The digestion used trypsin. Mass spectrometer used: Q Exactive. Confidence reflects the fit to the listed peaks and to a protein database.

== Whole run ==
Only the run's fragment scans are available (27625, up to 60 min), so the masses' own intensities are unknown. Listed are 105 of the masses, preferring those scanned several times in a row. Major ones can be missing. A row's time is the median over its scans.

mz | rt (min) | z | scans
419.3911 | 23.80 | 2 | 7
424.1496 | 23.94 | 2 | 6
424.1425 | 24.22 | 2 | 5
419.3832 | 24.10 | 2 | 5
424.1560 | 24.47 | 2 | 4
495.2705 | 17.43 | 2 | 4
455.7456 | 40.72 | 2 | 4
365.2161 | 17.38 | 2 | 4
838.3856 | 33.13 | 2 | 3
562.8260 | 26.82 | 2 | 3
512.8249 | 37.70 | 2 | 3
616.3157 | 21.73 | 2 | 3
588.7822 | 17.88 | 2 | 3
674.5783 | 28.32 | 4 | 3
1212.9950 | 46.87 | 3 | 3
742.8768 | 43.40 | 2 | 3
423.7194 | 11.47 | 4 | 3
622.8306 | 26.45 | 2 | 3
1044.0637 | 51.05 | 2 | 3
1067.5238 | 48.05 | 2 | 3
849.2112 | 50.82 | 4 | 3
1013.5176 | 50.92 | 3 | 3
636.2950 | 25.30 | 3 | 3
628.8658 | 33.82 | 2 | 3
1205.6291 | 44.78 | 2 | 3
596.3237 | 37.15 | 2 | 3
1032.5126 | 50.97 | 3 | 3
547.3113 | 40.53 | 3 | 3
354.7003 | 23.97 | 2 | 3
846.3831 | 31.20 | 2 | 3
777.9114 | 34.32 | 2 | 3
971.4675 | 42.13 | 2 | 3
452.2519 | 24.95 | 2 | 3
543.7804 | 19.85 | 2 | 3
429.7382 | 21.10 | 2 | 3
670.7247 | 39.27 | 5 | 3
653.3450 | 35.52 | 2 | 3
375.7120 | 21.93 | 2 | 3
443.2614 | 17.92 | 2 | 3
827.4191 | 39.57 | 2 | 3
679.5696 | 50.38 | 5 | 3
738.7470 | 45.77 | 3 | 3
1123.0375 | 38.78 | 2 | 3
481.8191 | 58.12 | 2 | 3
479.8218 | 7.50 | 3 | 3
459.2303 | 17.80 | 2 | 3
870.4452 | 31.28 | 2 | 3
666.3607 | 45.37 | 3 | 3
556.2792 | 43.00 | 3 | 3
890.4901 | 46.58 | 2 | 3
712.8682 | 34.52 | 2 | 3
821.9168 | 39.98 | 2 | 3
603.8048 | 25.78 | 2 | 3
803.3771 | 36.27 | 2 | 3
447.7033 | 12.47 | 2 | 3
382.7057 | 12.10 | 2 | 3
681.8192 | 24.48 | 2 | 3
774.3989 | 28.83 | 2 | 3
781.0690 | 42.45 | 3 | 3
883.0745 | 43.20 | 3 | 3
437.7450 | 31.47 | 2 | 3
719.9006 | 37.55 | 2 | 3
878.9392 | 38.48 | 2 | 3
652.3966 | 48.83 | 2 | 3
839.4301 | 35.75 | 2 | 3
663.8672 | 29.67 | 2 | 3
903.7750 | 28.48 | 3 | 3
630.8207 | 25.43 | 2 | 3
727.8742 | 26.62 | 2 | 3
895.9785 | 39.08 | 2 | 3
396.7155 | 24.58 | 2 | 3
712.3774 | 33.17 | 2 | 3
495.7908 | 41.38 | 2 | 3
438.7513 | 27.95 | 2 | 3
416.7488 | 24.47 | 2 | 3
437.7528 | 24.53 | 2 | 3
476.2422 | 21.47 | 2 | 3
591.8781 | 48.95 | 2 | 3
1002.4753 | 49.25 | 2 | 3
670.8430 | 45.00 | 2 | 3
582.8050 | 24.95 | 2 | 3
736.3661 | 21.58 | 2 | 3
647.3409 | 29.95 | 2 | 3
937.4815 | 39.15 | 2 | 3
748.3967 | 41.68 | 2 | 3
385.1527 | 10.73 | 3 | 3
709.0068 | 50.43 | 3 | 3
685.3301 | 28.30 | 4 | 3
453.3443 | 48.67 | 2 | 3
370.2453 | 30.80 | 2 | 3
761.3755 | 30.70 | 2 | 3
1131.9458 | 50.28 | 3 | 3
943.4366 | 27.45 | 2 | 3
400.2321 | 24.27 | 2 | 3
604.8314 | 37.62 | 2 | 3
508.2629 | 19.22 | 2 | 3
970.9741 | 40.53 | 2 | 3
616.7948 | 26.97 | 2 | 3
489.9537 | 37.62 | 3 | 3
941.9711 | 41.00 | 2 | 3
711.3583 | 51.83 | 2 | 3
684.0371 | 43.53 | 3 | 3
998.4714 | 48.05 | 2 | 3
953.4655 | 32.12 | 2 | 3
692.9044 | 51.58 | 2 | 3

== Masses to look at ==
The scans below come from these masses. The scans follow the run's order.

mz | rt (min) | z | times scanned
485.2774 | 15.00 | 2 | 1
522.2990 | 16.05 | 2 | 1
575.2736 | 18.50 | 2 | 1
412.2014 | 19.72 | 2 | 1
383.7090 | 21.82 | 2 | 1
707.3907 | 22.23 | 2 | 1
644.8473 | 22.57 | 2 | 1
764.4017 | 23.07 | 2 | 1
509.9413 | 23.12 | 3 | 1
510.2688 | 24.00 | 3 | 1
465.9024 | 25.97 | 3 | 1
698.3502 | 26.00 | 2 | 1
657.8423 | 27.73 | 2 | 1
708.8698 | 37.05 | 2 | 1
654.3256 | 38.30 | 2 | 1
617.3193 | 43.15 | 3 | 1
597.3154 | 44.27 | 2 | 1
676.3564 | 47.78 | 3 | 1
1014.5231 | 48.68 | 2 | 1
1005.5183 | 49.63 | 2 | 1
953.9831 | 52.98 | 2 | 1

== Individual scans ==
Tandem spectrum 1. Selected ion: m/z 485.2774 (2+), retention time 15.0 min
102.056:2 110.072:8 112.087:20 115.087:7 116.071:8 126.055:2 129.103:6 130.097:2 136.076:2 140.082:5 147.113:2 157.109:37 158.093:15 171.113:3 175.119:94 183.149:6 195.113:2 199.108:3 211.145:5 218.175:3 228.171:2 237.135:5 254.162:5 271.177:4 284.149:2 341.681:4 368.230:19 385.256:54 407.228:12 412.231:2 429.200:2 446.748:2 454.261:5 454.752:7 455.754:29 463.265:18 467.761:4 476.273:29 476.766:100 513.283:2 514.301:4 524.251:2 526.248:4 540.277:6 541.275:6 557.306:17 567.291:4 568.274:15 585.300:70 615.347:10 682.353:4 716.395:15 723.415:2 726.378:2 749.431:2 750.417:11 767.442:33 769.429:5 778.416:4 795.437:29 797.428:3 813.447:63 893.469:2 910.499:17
Leading candidate: RPTTEPLR
Reliability: confident, 99%
Fragment matches:
102.056 2 imm(E)
110.072 8 none
112.087 20 imm(R-NH3)
115.087 7 none
116.071 8 none
126.055 2 none
129.103 6 none
130.097 2 none
136.076 2 none
140.082 5 none
147.113 2 none
157.109 37 y1-H2O
158.093 15 y1-NH3
171.113 3 int(PT-CO)
175.119 94 y1
183.149 6 int(PL-CO)
195.113 2 none
199.108 3 int(PT)
211.145 5 int(PL)
218.175 3 none
228.171 2 none
237.135 5 b2-NH3
254.162 5 b2
271.177 4 y2-NH3
284.149 2 b5-H2O++
341.681 4 b6++
368.230 19 y3-NH3
385.256 54 y3
407.228 12 y7++
412.231 2 none
429.200 2 int(PTTE)
446.748 2 none
454.261 5 none
454.752 7 none
455.754 29 none
463.265 18 none
467.761 4 none
476.273 29 parent-H2O++
476.766 100 parent-NH3++
513.283 2 none
514.301 4 y4
524.251 2 none
526.248 4 int(PTTEP)
540.277 6 none
541.275 6 none
557.306 17 a5
567.291 4 b5-H2O
568.274 15 b5-NH3
585.300 70 b5
615.347 10 y5
682.353 4 b6
716.395 15 y6
723.415 2 none
726.378 2 none
749.431 2 none
750.417 11 none
767.442 33 a7
769.429 5 none
778.416 4 b7-NH3
795.437 29 b7
797.428 3 none
813.447 63 y7
893.469 2 none
910.499 17 none

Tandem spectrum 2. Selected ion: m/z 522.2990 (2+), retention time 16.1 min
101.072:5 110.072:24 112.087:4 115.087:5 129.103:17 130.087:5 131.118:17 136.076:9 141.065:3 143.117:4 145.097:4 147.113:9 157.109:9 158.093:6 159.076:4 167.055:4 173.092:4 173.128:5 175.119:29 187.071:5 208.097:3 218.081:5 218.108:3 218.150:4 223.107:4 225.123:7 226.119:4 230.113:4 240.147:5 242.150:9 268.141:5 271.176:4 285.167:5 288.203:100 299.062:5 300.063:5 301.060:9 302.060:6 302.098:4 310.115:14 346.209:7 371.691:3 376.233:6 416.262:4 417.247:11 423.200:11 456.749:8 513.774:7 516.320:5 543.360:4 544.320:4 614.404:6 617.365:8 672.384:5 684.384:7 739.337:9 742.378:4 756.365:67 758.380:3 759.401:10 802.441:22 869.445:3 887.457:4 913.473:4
Leading candidate: LQGQTVAGAAK
Reliability: probable, 95%
Fragment matches:
101.072 5 imm(Q)
110.072 24 none
112.087 4 none
115.087 5 none
129.103 17 y1-H2O
130.087 5 y1-NH3
131.118 17 none
136.076 9 none
141.065 3 none
143.117 4 none
145.097 4 none
147.113 9 y1
157.109 9 none
158.093 6 none
159.076 4 none
167.055 4 none
173.092 4 none
173.128 5 none
175.119 29 none
187.071 5 none
208.097 3 none
218.081 5 none
218.108 3 none
218.150 4 y2
223.107 4 none
225.123 7 b2-NH3
226.119 4 none
230.113 4 none
240.147 5 none
242.150 9 b2
268.141 5 none
271.176 4 a3
285.167 5 none
288.203 100 none
299.062 5 none
300.063 5 none
301.060 9 none
302.060 6 none
302.098 4 none
310.115 14 none
346.209 7 y4
371.691 3 none
376.233 6 none
416.262 4 none
417.247 11 y5
423.200 11 none
456.749 8 y10-H2O++
513.774 7 none
516.320 5 y6
543.360 4 none
544.320 4 none
614.404 6 none
617.365 8 y7
672.384 5 none
684.384 7 none
739.337 9 none
742.378 4 none
756.365 67 none
758.380 3 none
759.401 10 none
802.441 22 y9
869.445 3 none
887.457 4 none
913.473 4 y10-NH3

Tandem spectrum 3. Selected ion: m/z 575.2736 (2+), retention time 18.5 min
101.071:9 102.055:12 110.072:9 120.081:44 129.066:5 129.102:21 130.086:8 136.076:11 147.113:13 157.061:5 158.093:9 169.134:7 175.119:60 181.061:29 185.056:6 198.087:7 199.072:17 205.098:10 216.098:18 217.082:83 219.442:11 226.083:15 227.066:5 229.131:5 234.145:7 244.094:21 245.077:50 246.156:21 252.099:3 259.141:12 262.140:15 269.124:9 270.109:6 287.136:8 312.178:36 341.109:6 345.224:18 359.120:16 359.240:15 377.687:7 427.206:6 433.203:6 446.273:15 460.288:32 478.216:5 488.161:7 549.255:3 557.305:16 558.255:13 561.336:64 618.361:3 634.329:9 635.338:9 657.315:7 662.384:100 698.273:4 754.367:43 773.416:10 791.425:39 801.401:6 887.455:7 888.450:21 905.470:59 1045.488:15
Leading candidate: DENETTTLAR
Reliability: confident, 99%
Fragment matches:
101.071 9 none
102.055 12 imm(E)
110.072 9 none
120.081 44 none
129.066 5 none
129.102 21 none
130.086 8 none
136.076 11 none
147.113 13 none
157.061 5 none
158.093 9 y1-NH3
169.134 7 none
175.119 60 y1
181.061 29 none
185.056 6 none
198.087 7 none
199.072 17 none
205.098 10 none
216.098 18 int(EN-CO)
217.082 83 a2
219.442 11 none
226.083 15 int(EN-H2O)
227.066 5 b2-H2O
229.131 5 y2-NH3
234.145 7 none
244.094 21 int(EN)
245.077 50 b2
246.156 21 y2
252.099 3 none
259.141 12 none
262.140 15 none
269.124 9 none
270.109 6 none
287.136 8 none
312.178 36 none
341.109 6 b3-H2O
345.224 18 none
359.120 16 b3
359.240 15 y3
377.687 7 none
427.206 6 none
433.203 6 none
446.273 15 none
460.288 32 y4
478.216 5 none
488.161 7 b4
549.255 3 none
557.305 16 none
558.255 13 none
561.336 64 y5
618.361 3 none
634.329 9 none
635.338 9 none
657.315 7 none
662.384 100 y6
698.273 4 none
754.367 43 none
773.416 10 y7-H2O
791.425 39 y7
801.401 6 none
887.455 7 y8-H2O
888.450 21 y8-NH3
905.470 59 y8
1045.488 15 none

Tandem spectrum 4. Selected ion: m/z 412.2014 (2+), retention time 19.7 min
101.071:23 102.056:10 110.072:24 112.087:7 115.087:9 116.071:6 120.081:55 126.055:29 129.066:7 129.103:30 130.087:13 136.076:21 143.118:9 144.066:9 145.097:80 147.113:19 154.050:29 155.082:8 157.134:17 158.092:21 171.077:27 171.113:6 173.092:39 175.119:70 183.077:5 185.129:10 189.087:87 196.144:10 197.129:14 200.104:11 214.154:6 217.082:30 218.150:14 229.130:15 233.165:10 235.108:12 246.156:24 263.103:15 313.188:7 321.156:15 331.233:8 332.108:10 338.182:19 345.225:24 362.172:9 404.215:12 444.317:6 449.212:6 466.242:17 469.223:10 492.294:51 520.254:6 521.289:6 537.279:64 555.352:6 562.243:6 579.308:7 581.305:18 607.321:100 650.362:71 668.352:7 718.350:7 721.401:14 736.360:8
Leading candidate: SEDFVAR
Reliability: confident, 99%
Fragment matches:
101.071 23 none
102.056 10 imm(E)
110.072 24 none
112.087 7 imm(R-NH3)
115.087 9 none
116.071 6 none
120.081 55 imm(F)
126.055 29 none
129.066 7 none
129.103 30 none
130.087 13 none
136.076 21 none
143.118 9 none
144.066 9 none
145.097 80 none
147.113 19 none
154.050 29 none
155.082 8 none
157.134 17 none
158.092 21 y1-NH3
171.077 27 none
171.113 6 none
173.092 39 none
175.119 70 y1
183.077 5 none
185.129 10 none
189.087 87 a2
196.144 10 none
197.129 14 none
200.104 11 none
214.154 6 none
217.082 30 b2
218.150 14 none
229.130 15 y2-NH3
233.165 10 none
235.108 12 none
246.156 24 y2
263.103 15 none
313.188 7 none
321.156 15 none
331.233 8 none
332.108 10 b3
338.182 19 none
345.225 24 y3
362.172 9 int(DFV)
404.215 12 none
444.317 6 none
449.212 6 none
466.242 17 none
469.223 10 none
492.294 51 y4
520.254 6 none
521.289 6 none
537.279 64 none
555.352 6 none
562.243 6 none
579.308 7 none
581.305 18 none
607.321 100 y5
650.362 71 none
668.352 7 none
718.350 7 y6-H2O
721.401 14 none
736.360 8 y6
Apparently also in the isolation window: TALAQYR/2 at m/z 411.73, with b2 173.092, y2 338.182, y3 466.242, y4 537.279, y5 650.362, y6 721.401

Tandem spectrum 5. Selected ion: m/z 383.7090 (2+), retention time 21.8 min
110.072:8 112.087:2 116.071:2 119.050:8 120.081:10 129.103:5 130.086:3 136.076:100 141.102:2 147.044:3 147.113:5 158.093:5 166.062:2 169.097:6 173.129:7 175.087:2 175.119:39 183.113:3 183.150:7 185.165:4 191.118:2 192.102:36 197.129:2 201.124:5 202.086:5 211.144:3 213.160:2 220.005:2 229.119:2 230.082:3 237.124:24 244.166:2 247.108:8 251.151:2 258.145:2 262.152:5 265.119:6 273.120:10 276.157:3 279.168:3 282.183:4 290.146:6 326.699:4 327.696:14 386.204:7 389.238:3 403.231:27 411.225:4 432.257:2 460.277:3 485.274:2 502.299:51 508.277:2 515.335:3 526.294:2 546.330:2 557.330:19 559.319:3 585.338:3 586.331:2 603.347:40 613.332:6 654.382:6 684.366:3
Leading candidate: no reliable match

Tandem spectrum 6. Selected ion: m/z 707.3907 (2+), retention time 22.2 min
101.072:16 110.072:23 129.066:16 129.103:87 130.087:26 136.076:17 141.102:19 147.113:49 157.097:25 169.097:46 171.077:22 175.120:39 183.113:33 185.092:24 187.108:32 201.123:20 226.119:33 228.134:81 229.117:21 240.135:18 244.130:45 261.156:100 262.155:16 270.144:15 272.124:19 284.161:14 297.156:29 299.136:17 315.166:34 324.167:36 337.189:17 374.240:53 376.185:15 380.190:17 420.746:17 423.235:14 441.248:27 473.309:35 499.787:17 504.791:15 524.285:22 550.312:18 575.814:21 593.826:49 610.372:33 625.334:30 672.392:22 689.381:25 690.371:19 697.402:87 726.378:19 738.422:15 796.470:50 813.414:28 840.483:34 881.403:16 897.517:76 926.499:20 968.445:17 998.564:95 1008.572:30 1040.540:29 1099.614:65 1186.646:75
Leading candidate: AGVSTTTVSHVINK
Reliability: confident, 99%
Fragment matches:
101.072 16 a2
110.072 23 imm(H)
129.066 16 b2
129.103 87 y1-H2O
130.087 26 y1-NH3
136.076 17 none
141.102 19 none
147.113 49 y1
157.097 25 int(GV)
169.097 46 int(VS-H2O)
171.077 22 none
175.120 39 none
183.113 33 int(TV-H2O)
185.092 24 none
187.108 32 int(VS)
201.123 20 int(TV)
226.119 33 none
228.134 81 b3
229.117 21 none
240.135 18 none
244.130 45 y2-NH3
261.156 100 y2
262.155 16 none
270.144 15 none
272.124 19 none
284.161 14 none
297.156 29 b4-H2O
299.136 17 none
315.166 34 b4
324.167 36 int(VSH)
337.189 17 none
374.240 53 y3
376.185 15 none
380.190 17 none
420.746 17 none
423.235 14 int(VSHV)
441.248 27 none
473.309 35 y4
499.787 17 y9++
504.791 15 none
524.285 22 none
550.312 18 y10++
575.814 21 none
593.826 49 y11++
610.372 33 y5
625.334 30 b13-H2O++
672.392 22 none
689.381 25 none
690.371 19 none
697.402 87 y6
726.378 19 none
738.422 15 none
796.470 50 y7
813.414 28 none
840.483 34 none
881.403 16 none
897.517 76 y8
926.499 20 none
968.445 17 none
998.564 95 y9
1008.572 30 none
1040.540 29 b11
1099.614 65 y10
1186.646 75 y11

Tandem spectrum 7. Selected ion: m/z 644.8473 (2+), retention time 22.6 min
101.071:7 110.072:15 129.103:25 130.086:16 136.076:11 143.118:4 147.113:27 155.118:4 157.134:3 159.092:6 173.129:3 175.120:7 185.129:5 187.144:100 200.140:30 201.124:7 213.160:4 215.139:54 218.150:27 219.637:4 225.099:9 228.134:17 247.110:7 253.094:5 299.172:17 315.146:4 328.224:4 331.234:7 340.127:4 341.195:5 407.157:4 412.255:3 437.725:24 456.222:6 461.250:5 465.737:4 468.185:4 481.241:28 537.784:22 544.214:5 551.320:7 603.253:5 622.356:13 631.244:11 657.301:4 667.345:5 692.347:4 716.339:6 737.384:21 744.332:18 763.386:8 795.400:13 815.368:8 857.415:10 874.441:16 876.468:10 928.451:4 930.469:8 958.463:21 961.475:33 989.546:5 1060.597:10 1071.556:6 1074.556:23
Leading candidate: TIISHDAGYIAK
Reliability: confident, 99%
Fragment matches:
101.071 7 none
110.072 15 imm(H)
129.103 25 y1-H2O
130.086 16 y1-NH3
136.076 11 imm(Y)
143.118 4 none
147.113 27 y1
155.118 4 none
157.134 3 int(IA-CO)
159.092 6 none
173.129 3 none
175.120 7 none
185.129 5 int(IA)
187.144 100 a2
200.140 30 y2-H2O
201.124 7 y2-NH3
213.160 4 none
215.139 54 b2
218.150 27 y2
219.637 4 none
225.099 9 int(SH)
228.134 17 none
247.110 7 none
253.094 5 int(HD)
299.172 17 none
315.146 4 none
328.224 4 b3
331.234 7 y3
340.127 4 int(SHD)
341.195 5 none
407.157 4 int(DAGY)
412.255 3 none
437.725 24 y8++
456.222 6 none
461.250 5 none
465.737 4 none
468.185 4 none
481.241 28 y9++
537.784 22 y10++
544.214 5 none
551.320 7 y5
603.253 5 none
622.356 13 y6
631.244 11 none
657.301 4 none
667.345 5 b6
692.347 4 none
716.339 6 none
737.384 21 y7
744.332 18 none
763.386 8 none
795.400 13 b8
815.368 8 none
857.415 10 y8-NH3
874.441 16 y8
876.468 10 none
928.451 4 none
930.469 8 a9
958.463 21 b9
961.475 33 y9
989.546 5 none
1060.597 10 none
1071.556 6 b10
1074.556 23 y10

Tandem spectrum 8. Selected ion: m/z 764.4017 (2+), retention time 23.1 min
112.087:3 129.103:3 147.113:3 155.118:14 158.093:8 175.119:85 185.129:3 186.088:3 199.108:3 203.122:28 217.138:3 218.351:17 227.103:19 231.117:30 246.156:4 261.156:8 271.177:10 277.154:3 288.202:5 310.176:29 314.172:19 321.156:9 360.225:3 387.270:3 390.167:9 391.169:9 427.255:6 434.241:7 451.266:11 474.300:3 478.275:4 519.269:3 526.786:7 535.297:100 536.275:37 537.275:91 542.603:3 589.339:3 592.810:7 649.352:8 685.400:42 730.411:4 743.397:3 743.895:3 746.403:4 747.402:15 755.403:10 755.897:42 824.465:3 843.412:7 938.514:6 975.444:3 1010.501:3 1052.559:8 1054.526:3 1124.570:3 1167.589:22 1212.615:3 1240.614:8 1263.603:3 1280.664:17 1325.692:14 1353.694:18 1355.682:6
Leading candidate: VMIDNNRPNSVLR
Reliability: probable, 90%
Fragment matches:
112.087 3 imm(R-NH3)
129.103 3 none
147.113 3 none
155.118 14 none
158.093 8 y1-NH3
175.119 85 y1
185.129 3 none
186.088 3 none
199.108 3 none
203.122 28 a2
217.138 3 none
218.351 17 none
227.103 19 none
231.117 30 b2
246.156 4 none
261.156 8 none
271.177 10 y2-NH3
277.154 3 none
288.202 5 y2
310.176 29 none
314.172 19 none
321.156 9 none
360.225 3 none
387.270 3 y3
390.167 9 none
391.169 9 none
427.255 6 none
434.241 7 none
451.266 11 none
474.300 3 y4
478.275 4 y8++
519.269 3 none
526.786 7 y9-NH3++
535.297 100 y9++
536.275 37 none
537.275 91 none
542.603 3 none
589.339 3 none
592.810 7 y10++
649.352 8 y11++
685.400 42 y6
730.411 4 none
743.397 3 none
743.895 3 none
746.403 4 none
747.402 15 none
755.403 10 parent-H2O++
755.897 42 parent-NH3++
824.465 3 y7-NH3
843.412 7 b7
938.514 6 y8-NH3
975.444 3 none
1010.501 3 none
1052.559 8 y9-NH3
1054.526 3 none
1124.570 3 none
1167.589 22 y10-NH3
1212.615 3 a11
1240.614 8 b11
1263.603 3 none
1280.664 17 y11-NH3
1325.692 14 a12
1353.694 18 b12
1355.682 6 none

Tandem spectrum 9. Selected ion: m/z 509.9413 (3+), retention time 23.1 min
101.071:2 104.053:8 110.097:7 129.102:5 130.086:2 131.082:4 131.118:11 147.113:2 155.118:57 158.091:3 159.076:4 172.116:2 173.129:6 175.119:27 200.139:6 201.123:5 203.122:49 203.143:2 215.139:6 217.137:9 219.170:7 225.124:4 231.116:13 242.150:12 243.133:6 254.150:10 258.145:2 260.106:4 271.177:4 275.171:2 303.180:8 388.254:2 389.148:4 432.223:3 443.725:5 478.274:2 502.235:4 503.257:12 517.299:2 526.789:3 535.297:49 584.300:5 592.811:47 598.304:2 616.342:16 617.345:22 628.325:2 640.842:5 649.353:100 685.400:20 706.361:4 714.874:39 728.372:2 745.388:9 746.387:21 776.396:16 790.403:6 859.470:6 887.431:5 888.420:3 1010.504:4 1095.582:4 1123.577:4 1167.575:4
The same neutral mass as scan 8, in a different charge state and at about the same time. Shared peaks include scan 8's b2, y1, y6, y8++, y9++, y10++ and y11++.
Leading candidate: VMIDNNRPNSVLR
Reliability: confident, 99%
Fragment matches:
101.071 2 none
104.053 8 imm(M)
110.097 7 none
129.102 5 none
130.086 2 none
131.082 4 none
131.118 11 none
147.113 2 none
155.118 57 none
158.091 3 y1-NH3
159.076 4 none
172.116 2 none
173.129 6 none
175.119 27 y1
200.139 6 none
201.123 5 none
203.122 49 a2
203.143 2 none
215.139 6 none
217.137 9 none
219.170 7 none
225.124 4 none
231.116 13 b2
242.150 12 none
243.133 6 none
254.150 10 none
258.145 2 none
260.106 4 none
271.177 4 y2-NH3
275.171 2 none
303.180 8 none
388.254 2 none
389.148 4 none
432.223 3 none
443.725 5 none
478.274 2 y8++
502.235 4 none
503.257 12 none
517.299 2 none
526.789 3 y9-NH3++
535.297 49 y9++
584.300 5 y10-NH3++
592.811 47 y10++
598.304 2 none
616.342 16 none
617.345 22 none
628.325 2 none
640.842 5 y11-NH3++
649.353 100 y11++
685.400 20 y6
706.361 4 y12-NH3++
714.874 39 y12++
728.372 2 none
745.388 9 none
746.387 21 none
776.396 16 none
790.403 6 none
859.470 6 none
887.431 5 none
888.420 3 none
1010.504 4 none
1095.582 4 none
1123.577 4 none
1167.575 4 none

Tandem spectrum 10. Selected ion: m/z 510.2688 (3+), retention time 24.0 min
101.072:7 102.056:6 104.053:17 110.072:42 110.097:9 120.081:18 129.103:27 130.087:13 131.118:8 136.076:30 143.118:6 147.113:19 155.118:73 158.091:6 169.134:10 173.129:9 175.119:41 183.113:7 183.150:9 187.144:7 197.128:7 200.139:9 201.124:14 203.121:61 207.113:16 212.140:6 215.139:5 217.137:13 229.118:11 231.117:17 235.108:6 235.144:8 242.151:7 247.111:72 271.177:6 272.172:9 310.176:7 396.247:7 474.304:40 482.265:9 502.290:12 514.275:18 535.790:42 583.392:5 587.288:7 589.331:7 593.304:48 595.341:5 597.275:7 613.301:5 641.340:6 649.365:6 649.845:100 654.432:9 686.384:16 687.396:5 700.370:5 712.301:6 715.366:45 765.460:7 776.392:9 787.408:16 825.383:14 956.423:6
Relative to scan 9, the neutral mass is about 0.98 Da heavier. Shared peaks include that scan's b2 and y1. Shifted by that mass, divided by the ion's charge: scan 9's y6 to 686.384, y9++ to 535.790, y10++ to 593.304, y11++ to 649.845, y12++ to 715.366.
Leading candidate: VMIDNNRPN[Deamidated]SVLR
Reliability: confident, 99%
Fragment matches:
101.072 7 none
102.056 6 none
104.053 17 imm(M)
110.072 42 none
110.097 9 none
120.081 18 none
129.103 27 none
130.087 13 none
131.118 8 none
136.076 30 none
143.118 6 none
147.113 19 none
155.118 73 none
158.091 6 y1-NH3
169.134 10 none
173.129 9 none
175.119 41 y1
183.113 7 none
183.150 9 none
187.144 7 none
197.128 7 none
200.139 9 none
201.124 14 int(ID-CO)
203.121 61 a2
207.113 16 none
212.140 6 none
215.139 5 none
217.137 13 none
229.118 11 int(ID)
231.117 17 b2
235.108 6 none
235.144 8 none
242.151 7 none
247.111 72 none
271.177 6 y2-NH3
272.172 9 none
310.176 7 none
396.247 7 none
474.304 40 y4
482.265 9 none
502.290 12 none
514.275 18 none
535.790 42 y9++
583.392 5 none
587.288 7 none
589.331 7 y5
593.304 48 y10++
595.341 5 none
597.275 7 none
613.301 5 none
641.340 6 none
649.365 6 none
649.845 100 y11++
654.432 9 none
686.384 16 y6
687.396 5 none
700.370 5 none
712.301 6 none
715.366 45 y12++
765.460 7 none
776.392 9 none
787.408 16 none
825.383 14 none
956.423 6 none

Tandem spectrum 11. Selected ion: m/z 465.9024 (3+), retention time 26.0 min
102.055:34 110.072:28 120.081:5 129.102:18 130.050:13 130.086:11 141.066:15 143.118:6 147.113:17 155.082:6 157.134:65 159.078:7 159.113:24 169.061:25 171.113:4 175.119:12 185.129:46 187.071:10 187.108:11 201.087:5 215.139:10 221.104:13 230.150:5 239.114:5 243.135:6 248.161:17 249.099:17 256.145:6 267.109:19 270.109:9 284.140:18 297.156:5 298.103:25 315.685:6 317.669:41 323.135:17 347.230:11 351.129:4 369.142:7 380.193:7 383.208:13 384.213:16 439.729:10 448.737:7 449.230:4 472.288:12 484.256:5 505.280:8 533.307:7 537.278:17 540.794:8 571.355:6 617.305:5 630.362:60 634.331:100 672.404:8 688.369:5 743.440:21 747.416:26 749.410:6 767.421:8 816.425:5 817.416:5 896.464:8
Leading candidate: EGEAIEHPWVTK
Reliability: confident, 99%
Fragment matches:
102.055 34 a1
110.072 28 imm(H)
120.081 5 none
129.102 18 y1-H2O
130.050 13 none
130.086 11 y1-NH3
141.066 15 none
143.118 6 none
147.113 17 y1
155.082 6 none
157.134 65 none
159.078 7 a2
159.113 24 none
169.061 25 b2-H2O
171.113 4 none
175.119 12 none
185.129 46 none
187.071 10 b2
187.108 11 none
201.087 5 none
215.139 10 none
221.104 13 none
230.150 5 y2-H2O
239.114 5 none
243.135 6 none
248.161 17 y2
249.099 17 none
256.145 6 none
267.109 19 none
270.109 9 none
284.140 18 none
297.156 5 none
298.103 25 b3-H2O
315.685 6 y5++
317.669 41 none
323.135 17 none
347.230 11 y3
351.129 4 none
369.142 7 b4-H2O
380.193 7 int(IEH)
383.208 13 int(PWV)
384.213 16 y6++
439.729 10 y7-H2O++
448.737 7 y7++
449.230 4 none
472.288 12 none
484.256 5 int(PWVT)
505.280 8 y8++
533.307 7 y4
537.278 17 none
540.794 8 y9++
571.355 6 none
617.305 5 none
630.362 60 y5
634.331 100 none
672.404 8 none
688.369 5 none
743.440 21 none
747.416 26 none
749.410 6 y6-H2O
767.421 8 y6
816.425 5 none
817.416 5 none
896.464 8 y7

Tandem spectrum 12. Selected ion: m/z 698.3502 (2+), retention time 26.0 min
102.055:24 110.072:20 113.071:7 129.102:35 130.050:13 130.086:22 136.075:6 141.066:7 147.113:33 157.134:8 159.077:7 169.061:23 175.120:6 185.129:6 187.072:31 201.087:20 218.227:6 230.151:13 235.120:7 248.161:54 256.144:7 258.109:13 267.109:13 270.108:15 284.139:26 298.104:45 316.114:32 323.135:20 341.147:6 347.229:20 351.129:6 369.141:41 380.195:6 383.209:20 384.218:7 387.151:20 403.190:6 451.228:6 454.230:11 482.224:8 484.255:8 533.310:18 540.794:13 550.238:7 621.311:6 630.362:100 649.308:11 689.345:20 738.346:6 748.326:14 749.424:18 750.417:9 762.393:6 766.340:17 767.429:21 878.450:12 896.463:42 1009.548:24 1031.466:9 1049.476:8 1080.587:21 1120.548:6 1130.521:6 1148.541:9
The same neutral mass as scan 11, at another charge and at about the same time. The peaks in common include that scan's y1, y2, y3, y4, y5, y6++, y7 and y9++.
Leading candidate: EGEAIEHPWVTK
Reliability: confident, 99%
Fragment matches:
102.055 24 a1
110.072 20 imm(H)
113.071 7 none
129.102 35 y1-H2O
130.050 13 none
130.086 22 y1-NH3
136.075 6 none
141.066 7 none
147.113 33 y1
157.134 8 int(AI-CO)
159.077 7 a2
169.061 23 b2-H2O
175.120 6 none
185.129 6 int(AI)
187.072 31 b2
201.087 20 int(EA)
218.227 6 none
230.151 13 y2-H2O
235.120 7 int(HP)
248.161 54 y2
256.144 7 int(PW-CO)
258.109 13 int(GEA)
267.109 13 int(EH)
270.108 15 none
284.139 26 int(PW)
298.104 45 b3-H2O
316.114 32 b3
323.135 20 none
341.147 6 none
347.229 20 y3
351.129 6 none
369.141 41 b4-H2O
380.195 6 int(IEH)
383.209 20 int(PWV)
384.218 7 y6++
387.151 20 b4
403.190 6 none
451.228 6 int(AIEH)
454.230 11 none
482.224 8 b5-H2O
484.255 8 int(PWVT)
533.310 18 y4
540.794 13 y9++
550.238 7 int(EHPW)
621.311 6 none
630.362 100 y5
649.308 11 none
689.345 20 parent-H2O++
738.346 6 a7
748.326 14 b7-H2O
749.424 18 none
750.417 9 none
762.393 6 none
766.340 17 b7
767.429 21 none
878.450 12 y7-H2O
896.463 42 y7
1009.548 24 y8
1031.466 9 b9-H2O
1049.476 8 b9
1080.587 21 y9
1120.548 6 a10
1130.521 6 b10-H2O
1148.541 9 b10

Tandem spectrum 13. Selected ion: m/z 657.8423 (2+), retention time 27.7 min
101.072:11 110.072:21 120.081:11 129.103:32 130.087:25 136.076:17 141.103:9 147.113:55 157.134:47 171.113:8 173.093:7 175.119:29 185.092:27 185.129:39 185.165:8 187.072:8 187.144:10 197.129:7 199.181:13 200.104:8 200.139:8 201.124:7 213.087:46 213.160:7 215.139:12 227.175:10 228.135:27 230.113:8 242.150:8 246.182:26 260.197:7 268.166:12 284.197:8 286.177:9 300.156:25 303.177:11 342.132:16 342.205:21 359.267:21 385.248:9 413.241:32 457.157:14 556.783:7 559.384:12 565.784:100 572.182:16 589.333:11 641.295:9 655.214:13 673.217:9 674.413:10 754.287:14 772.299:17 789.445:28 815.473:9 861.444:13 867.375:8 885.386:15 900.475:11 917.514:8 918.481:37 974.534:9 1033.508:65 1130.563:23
Leading candidate: LAPDEDDTVLVK
Reliability: confident, 99%
Fragment matches:
101.072 11 none
110.072 21 none
120.081 11 none
129.103 32 y1-H2O
130.087 25 y1-NH3
136.076 17 none
141.103 9 none
147.113 55 y1
157.134 47 a2
171.113 8 none
173.093 7 none
175.119 29 none
185.092 27 int(PD-CO)
185.129 39 b2
185.165 8 int(VL-CO)
187.072 8 none
187.144 10 none
197.129 7 none
199.181 13 none
200.104 8 none
200.139 8 none
201.124 7 int(TV)
213.087 46 int(PD)
213.160 7 int(VL)
215.139 12 none
227.175 10 none
228.135 27 none
230.113 8 none
242.150 8 none
246.182 26 y2
260.197 7 none
268.166 12 none
284.197 8 none
286.177 9 none
300.156 25 none
303.177 11 none
342.132 16 int(PDE)
342.205 21 none
359.267 21 y3
385.248 9 none
413.241 32 none
457.157 14 int(PDED)
556.783 7 y10-H2O++
559.384 12 y5
565.784 100 y10++
572.182 16 int(PDEDD)
589.333 11 none
641.295 9 none
655.214 13 none
673.217 9 none
674.413 10 y6
754.287 14 none
772.299 17 none
789.445 28 y7
815.473 9 none
861.444 13 none
867.375 8 none
885.386 15 none
900.475 11 y8-H2O
917.514 8 none
918.481 37 y8
974.534 9 none
1033.508 65 y9
1130.563 23 y10

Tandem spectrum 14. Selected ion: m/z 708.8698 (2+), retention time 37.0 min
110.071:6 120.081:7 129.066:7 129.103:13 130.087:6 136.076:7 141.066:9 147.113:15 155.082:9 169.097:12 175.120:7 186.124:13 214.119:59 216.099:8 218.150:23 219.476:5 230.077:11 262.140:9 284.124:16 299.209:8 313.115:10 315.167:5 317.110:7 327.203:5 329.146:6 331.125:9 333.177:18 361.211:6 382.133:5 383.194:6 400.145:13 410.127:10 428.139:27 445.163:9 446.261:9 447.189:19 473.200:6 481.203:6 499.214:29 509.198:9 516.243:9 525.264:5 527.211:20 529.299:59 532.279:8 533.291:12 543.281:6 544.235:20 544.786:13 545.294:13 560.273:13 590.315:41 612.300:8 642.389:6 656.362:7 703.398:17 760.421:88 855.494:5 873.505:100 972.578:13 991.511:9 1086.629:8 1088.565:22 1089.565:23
Leading candidate: AGSDNVLGLGSLDAK
Reliability: confident, 99%
Fragment matches:
110.071 6 none
120.081 7 none
129.066 7 b2
129.103 13 y1-H2O
130.087 6 y1-NH3
136.076 7 none
141.066 9 none
147.113 15 y1
155.082 9 none
169.097 12 none
175.120 7 none
186.124 13 int(NV-CO)
214.119 59 int(NV)
216.099 8 b3
218.150 23 y2
219.476 5 none
230.077 11 int(DN)
262.140 9 none
284.124 16 none
299.209 8 none
313.115 10 b4-H2O
315.167 5 y3-H2O
317.110 7 int(SDN)
327.203 5 int(NVL)
329.146 6 int(DNV)
331.125 9 b4
333.177 18 y3
361.211 6 none
382.133 5 none
383.194 6 none
400.145 13 none
410.127 10 none
428.139 27 b5-NH3
445.163 9 b5
446.261 9 y4
447.189 19 none
473.200 6 none
481.203 6 none
499.214 29 none
509.198 9 none
516.243 9 a6
525.264 5 none
527.211 20 b6-NH3
529.299 59 none
532.279 8 none
533.291 12 y5
543.281 6 none
544.235 20 b6
544.786 13 none
545.294 13 none
560.273 13 none
590.315 41 y6
612.300 8 none
642.389 6 none
656.362 7 none
703.398 17 y7
760.421 88 y8
855.494 5 y9-H2O
873.505 100 y9
972.578 13 y10
991.511 9 none
1086.629 8 none
1088.565 22 none
1089.565 23 none

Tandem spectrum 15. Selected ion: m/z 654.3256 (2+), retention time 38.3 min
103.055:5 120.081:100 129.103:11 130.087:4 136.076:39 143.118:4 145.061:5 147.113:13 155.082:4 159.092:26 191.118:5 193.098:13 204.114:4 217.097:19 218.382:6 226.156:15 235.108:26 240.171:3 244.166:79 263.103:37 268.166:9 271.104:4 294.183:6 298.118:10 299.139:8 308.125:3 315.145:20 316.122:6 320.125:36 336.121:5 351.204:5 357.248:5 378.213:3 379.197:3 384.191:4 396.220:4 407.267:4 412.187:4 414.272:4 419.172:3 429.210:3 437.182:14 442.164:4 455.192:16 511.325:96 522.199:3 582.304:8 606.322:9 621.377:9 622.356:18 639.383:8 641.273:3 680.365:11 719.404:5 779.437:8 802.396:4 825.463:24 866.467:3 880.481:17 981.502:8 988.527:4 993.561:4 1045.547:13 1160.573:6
Leading candidate: FDGYWQPGLPK
Reliability: confident, 99%
Fragment matches:
103.055 5 none
120.081 100 imm(F)
129.103 11 y1-H2O
130.087 4 y1-NH3
136.076 39 imm(Y)
143.118 4 none
145.061 5 none
147.113 13 y1
155.082 4 int(PG)
159.092 26 imm(W)
191.118 5 none
193.098 13 none
204.114 4 none
217.097 19 none
218.382 6 none
226.156 15 y2-H2O
235.108 26 a2
240.171 3 none
244.166 79 y2
263.103 37 b2
268.166 9 int(PGL)
271.104 4 none
294.183 6 none
298.118 10 none
299.139 8 none
308.125 3 none
315.145 20 int(WQ)
316.122 6 none
320.125 36 b3
336.121 5 int(DGY)
351.204 5 none
357.248 5 y3
378.213 3 none
379.197 3 none
384.191 4 none
396.220 4 none
407.267 4 none
412.187 4 none
414.272 4 y4
419.172 3 none
429.210 3 none
437.182 14 none
442.164 4 none
455.192 16 none
511.325 96 y5
522.199 3 int(DGYW)
582.304 8 none
606.322 9 none
621.377 9 none
622.356 18 y6-NH3
639.383 8 y6
641.273 3 none
680.365 11 none
719.404 5 none
779.437 8 none
802.396 4 none
825.463 24 y7
866.467 3 none
880.481 17 none
981.502 8 none
988.527 4 y8
993.561 4 none
1045.547 13 y9
1160.573 6 y10
Apparently also in the isolation window: SGGNLTVSADLFK/2 at m/z 654.85, with b2 145.061, y2 294.183, y3 407.267, b5 429.210, y6 680.365, y8 880.481, y9 993.561

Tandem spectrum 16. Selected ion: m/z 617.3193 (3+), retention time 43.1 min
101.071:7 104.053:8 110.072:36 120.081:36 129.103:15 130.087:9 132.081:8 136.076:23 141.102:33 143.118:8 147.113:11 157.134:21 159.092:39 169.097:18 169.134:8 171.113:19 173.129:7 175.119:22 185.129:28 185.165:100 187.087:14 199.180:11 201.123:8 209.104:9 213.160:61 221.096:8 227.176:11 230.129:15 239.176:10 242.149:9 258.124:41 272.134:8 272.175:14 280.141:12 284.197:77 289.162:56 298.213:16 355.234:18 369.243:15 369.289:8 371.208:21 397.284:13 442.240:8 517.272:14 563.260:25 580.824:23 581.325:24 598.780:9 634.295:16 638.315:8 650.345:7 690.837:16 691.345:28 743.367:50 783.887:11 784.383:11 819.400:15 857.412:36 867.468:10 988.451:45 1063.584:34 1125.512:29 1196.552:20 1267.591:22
Leading candidate: VLAWIAAHMNPELDNR
Reliability: confident, 99%
Fragment matches:
101.071 7 none
104.053 8 imm(M)
110.072 36 imm(H)
120.081 36 none
129.103 15 none
130.087 9 none
132.081 8 none
136.076 23 none
141.102 33 none
143.118 8 none
147.113 11 none
157.134 21 int(LA-CO)
159.092 39 imm(W)
169.097 18 none
169.134 8 none
171.113 19 none
173.129 7 none
175.119 22 y1
185.129 28 int(LA)
185.165 100 a2
187.087 14 none
199.180 11 none
201.123 8 none
209.104 9 int(AH)
213.160 61 b2
221.096 8 none
227.176 11 none
230.129 15 int(AW-CO)
239.176 10 none
242.149 9 none
258.124 41 int(AW)
272.134 8 y2-NH3
272.175 14 none
280.141 12 int(AAH)
284.197 77 b3
289.162 56 y2
298.213 16 none
355.234 18 none
369.243 15 none
369.289 8 none
371.208 21 int(LAW)
397.284 13 none
442.240 8 none
517.272 14 y4
563.260 25 y9++
580.824 23 none
581.325 24 none
598.780 9 y10++
634.295 16 y11++
638.315 8 none
650.345 7 none
690.837 16 y12++
691.345 28 none
743.367 50 y6
783.887 11 y13++
784.383 11 y13++ M+1
819.400 15 y14++
857.412 36 y7
867.468 10 none
988.451 45 y8
1063.584 34 none
1125.512 29 y9
1196.552 20 y10
1267.591 22 y11

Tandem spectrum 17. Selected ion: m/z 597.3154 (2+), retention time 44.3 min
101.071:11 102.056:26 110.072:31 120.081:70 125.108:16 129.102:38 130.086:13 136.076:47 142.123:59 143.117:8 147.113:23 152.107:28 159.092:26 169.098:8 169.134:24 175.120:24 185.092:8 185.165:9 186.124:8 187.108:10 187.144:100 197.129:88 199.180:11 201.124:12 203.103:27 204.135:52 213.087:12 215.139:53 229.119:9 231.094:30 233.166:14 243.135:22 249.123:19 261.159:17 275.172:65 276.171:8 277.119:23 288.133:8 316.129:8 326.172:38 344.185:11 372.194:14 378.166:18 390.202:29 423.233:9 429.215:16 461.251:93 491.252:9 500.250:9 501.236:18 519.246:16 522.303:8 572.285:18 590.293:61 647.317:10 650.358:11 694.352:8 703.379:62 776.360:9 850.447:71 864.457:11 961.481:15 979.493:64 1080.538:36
Leading candidate: LTEFLEWAGK
Reliability: confident, 99%
Fragment matches:
101.071 11 none
102.056 26 imm(E)
110.072 31 none
120.081 70 imm(F)
125.108 16 none
129.102 38 y1-H2O
130.086 13 y1-NH3
136.076 47 none
142.123 59 none
143.117 8 none
147.113 23 y1
152.107 28 none
159.092 26 imm(W)
169.098 8 none
169.134 24 none
175.120 24 none
185.092 8 none
185.165 9 none
186.124 8 y2-H2O
187.108 10 y2-NH3
187.144 100 a2
197.129 88 b2-H2O
199.180 11 none
201.124 12 none
203.103 27 none
204.135 52 y2
213.087 12 none
215.139 53 b2
229.119 9 none
231.094 30 none
233.166 14 int(FL-CO)
243.135 22 int(LE)
249.123 19 int(EF-CO)
261.159 17 int(FL)
275.172 65 y3
276.171 8 none
277.119 23 int(EF)
288.133 8 int(EW-CO)
316.129 8 int(EW)
326.172 38 b3-H2O
344.185 11 b3
372.194 14 int(EFL-H2O)
378.166 18 int(TEF)
390.202 29 int(EFL)
423.233 9 none
429.215 16 int(LEW)
461.251 93 y4
491.252 9 b4
500.250 9 int(LEWA)
501.236 18 none
519.246 16 int(EFLE)
522.303 8 none
572.285 18 y5-H2O
590.293 61 y5
647.317 10 none
650.358 11 none
694.352 8 none
703.379 62 y6
776.360 9 none
850.447 71 y7
864.457 11 none
961.481 15 y8-H2O
979.493 64 y8
1080.538 36 y9

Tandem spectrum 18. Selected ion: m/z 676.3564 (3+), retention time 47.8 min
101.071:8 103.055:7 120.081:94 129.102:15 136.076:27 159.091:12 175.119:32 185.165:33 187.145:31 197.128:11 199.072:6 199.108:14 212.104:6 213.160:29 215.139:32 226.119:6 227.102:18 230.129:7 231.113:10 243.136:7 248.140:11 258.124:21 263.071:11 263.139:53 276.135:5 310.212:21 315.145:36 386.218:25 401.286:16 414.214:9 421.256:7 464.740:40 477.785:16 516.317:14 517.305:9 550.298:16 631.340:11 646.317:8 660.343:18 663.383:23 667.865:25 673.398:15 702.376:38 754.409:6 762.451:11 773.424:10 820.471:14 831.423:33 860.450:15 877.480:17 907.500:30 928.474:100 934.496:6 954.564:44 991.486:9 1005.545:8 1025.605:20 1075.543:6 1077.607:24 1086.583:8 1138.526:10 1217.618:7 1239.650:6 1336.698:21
Leading candidate: LVLEGANGPTFPEADDILR
Reliability: confident, 99%
Fragment matches:
101.071 8 none
103.055 7 none
120.081 94 imm(F)
129.102 15 none
136.076 27 none
159.091 12 none
175.119 32 y1
185.165 33 a2
187.145 31 none
197.128 11 none
199.072 6 none
199.108 14 none
212.104 6 none
213.160 29 b2
215.139 32 none
226.119 6 none
227.102 18 none
230.129 7 none
231.113 10 none
243.136 7 none
248.140 11 none
258.124 21 none
263.071 11 none
263.139 53 none
276.135 5 none
310.212 21 none
315.145 36 none
386.218 25 none
401.286 16 y3
414.214 9 none
421.256 7 none
464.740 40 y8++
477.785 16 none
516.317 14 y4
517.305 9 none
550.298 16 none
631.340 11 y5
646.317 8 none
660.343 18 none
663.383 23 none
667.865 25 none
673.398 15 none
702.376 38 y6
754.409 6 b8
762.451 11 none
773.424 10 none
820.471 14 none
831.423 33 y7
860.450 15 none
877.480 17 none
907.500 30 none
928.474 100 y8
934.496 6 b10-H2O
954.564 44 none
991.486 9 none
1005.545 8 none
1025.605 20 none
1075.543 6 y9
1077.607 24 none
1086.583 8 none
1138.526 10 none
1217.618 7 none
1239.650 6 none
1336.698 21 none

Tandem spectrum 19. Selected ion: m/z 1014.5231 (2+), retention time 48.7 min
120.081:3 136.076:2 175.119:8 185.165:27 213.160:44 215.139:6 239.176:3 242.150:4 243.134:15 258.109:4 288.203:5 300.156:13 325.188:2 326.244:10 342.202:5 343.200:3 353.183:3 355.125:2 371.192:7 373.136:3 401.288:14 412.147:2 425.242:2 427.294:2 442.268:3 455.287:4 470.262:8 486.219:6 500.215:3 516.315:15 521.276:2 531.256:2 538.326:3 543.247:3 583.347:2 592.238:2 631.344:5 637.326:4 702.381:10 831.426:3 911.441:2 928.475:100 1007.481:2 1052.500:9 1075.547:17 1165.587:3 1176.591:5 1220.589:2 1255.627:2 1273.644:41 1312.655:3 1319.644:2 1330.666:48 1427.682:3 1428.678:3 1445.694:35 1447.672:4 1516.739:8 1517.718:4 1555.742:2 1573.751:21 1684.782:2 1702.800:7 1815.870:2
Against scan 18, the neutral mass is about 0.98 Da heavier. Shared peaks include that scan's y1, y3, y4, y5, y6, y7, y8 and y9.
Leading candidate: LVLEGAN[Deamidated]GPTFPEADDILR
Reliability: confident, 99%
Fragment matches:
120.081 3 imm(F)
136.076 2 none
175.119 8 y1
185.165 27 a2
213.160 44 b2
215.139 6 int(LE-CO)
239.176 3 none
242.150 4 none
243.134 15 int(LE)
258.109 4 int(EGA)
288.203 5 y2
300.156 13 int(LEG)
325.188 2 none
326.244 10 b3
342.202 5 int(VLE)
343.200 3 none
353.183 3 none
355.125 2 none
371.192 7 int(LEGA)
373.136 3 int(EGAN[Deamidated])
401.288 14 y3
412.147 2 none
425.242 2 none
427.294 2 a4
442.268 3 none
455.287 4 b4
470.262 8 none
486.219 6 none
500.215 3 none
516.315 15 y4
521.276 2 none
531.256 2 none
538.326 3 none
543.247 3 none
583.347 2 b6
592.238 2 none
631.344 5 y5
637.326 4 y11++
702.381 10 y6
831.426 3 y7
911.441 2 y8-NH3
928.475 100 y8
1007.481 2 none
1052.500 9 none
1075.547 17 y9
1165.587 3 none
1176.591 5 y10
1220.589 2 none
1255.627 2 y11-H2O
1273.644 41 y11
1312.655 3 y12-H2O
1319.644 2 none
1330.666 48 y12
1427.682 3 y13-H2O
1428.678 3 y13-NH3
1445.694 35 y13
1447.672 4 none
1516.739 8 y14
1517.718 4 none
1555.742 2 y15-H2O
1573.751 21 y15
1684.782 2 y16-H2O
1702.800 7 y16
1815.870 2 y17

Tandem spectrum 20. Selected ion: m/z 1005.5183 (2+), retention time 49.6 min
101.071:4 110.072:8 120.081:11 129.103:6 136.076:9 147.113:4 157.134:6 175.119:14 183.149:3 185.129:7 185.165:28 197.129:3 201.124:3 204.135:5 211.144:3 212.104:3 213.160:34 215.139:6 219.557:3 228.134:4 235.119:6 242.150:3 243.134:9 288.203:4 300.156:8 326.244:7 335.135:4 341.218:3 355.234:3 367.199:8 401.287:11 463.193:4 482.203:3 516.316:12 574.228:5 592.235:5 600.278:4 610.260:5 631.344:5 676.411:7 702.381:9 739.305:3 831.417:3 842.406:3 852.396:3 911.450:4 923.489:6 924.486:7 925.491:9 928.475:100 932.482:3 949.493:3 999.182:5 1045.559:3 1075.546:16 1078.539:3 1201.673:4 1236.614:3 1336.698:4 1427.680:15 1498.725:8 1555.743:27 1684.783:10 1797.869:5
Against scan 18, the neutral mass is about 17.03 Da lighter. The peaks in common include scan 18's y1, y3, y4, y5, y6, y7, y8 and y9.
Leading candidate: LVLEGAN[Ammonia-loss]GPTFPEADDILR
Reliability: likely, 70%
Could also be: other (unlikely, 30%)
Fragment matches:
101.071 4 none
110.072 8 none
120.081 11 imm(F)
129.103 6 none
136.076 9 none
147.113 4 none
157.134 6 none
175.119 14 y1
183.149 3 none
185.129 7 none
185.165 28 a2
197.129 3 none
201.124 3 none
204.135 5 none
211.144 3 none
212.104 3 none
213.160 34 b2
215.139 6 int(LE-CO)
219.557 3 none
228.134 4 none
235.119 6 none
242.150 3 none
243.134 9 int(LE)
288.203 4 y2
300.156 8 int(LEG)
326.244 7 b3
335.135 4 none
341.218 3 none
355.234 3 none
367.199 8 none
401.287 11 y3
463.193 4 none
482.203 3 none
516.316 12 y4
574.228 5 none
592.235 5 none
600.278 4 none
610.260 5 none
631.344 5 y5
676.411 7 none
702.381 9 y6
739.305 3 none
831.417 3 y7
842.406 3 none
852.396 3 none
911.450 4 y8-NH3
923.489 6 none
924.486 7 none
925.491 9 none
928.475 100 y8
932.482 3 none
949.493 3 none
999.182 5 none
1045.559 3 none
1075.546 16 y9
1078.539 3 none
1201.673 4 none
1236.614 3 none
1336.698 4 none
1427.680 15 y13
1498.725 8 y14
1555.743 27 y15
1684.783 10 y16
1797.869 5 y17

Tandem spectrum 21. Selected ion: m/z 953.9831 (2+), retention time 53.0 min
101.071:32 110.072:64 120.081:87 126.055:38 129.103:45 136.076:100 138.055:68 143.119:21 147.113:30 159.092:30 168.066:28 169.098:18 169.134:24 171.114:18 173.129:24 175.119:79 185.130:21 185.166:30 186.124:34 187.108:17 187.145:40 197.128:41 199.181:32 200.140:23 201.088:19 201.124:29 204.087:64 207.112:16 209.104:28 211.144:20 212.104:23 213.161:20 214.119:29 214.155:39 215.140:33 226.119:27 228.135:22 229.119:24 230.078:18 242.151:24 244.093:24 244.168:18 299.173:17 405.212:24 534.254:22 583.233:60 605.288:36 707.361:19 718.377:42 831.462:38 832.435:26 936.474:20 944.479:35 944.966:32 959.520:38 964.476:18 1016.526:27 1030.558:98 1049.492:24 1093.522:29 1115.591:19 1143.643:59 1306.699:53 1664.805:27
Leading candidate: no peptide assigned

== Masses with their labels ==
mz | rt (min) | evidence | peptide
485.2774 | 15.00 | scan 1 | RPTTEPLR
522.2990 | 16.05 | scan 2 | LQGQTVAGAAK
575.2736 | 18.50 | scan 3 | DENETTTLAR
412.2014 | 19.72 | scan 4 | SEDFVAR
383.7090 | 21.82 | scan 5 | not assigned
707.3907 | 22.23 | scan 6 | AGVSTTTVSHVINK
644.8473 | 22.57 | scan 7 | TIISHDAGYIAK
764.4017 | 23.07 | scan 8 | VMIDNNRPNSVLR
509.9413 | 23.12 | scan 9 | VMIDNNRPNSVLR
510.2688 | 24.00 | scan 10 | VMIDNNRPN[Deamidated]SVLR
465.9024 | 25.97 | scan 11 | EGEAIEHPWVTK
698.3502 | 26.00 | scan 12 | EGEAIEHPWVTK
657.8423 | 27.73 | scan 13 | LAPDEDDTVLVK
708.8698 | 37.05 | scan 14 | AGSDNVLGLGSLDAK
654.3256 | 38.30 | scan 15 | FDGYWQPGLPK
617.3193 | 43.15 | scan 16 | VLAWIAAHMNPELDNR
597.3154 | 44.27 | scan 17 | LTEFLEWAGK
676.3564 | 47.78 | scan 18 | LVLEGANGPTFPEADDILR
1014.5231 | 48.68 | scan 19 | LVLEGAN[Deamidated]GPTFPEADDILR
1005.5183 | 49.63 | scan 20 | LVLEGAN[Ammonia-loss]GPTFPEADDILR (uncertain)
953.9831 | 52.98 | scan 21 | not assigned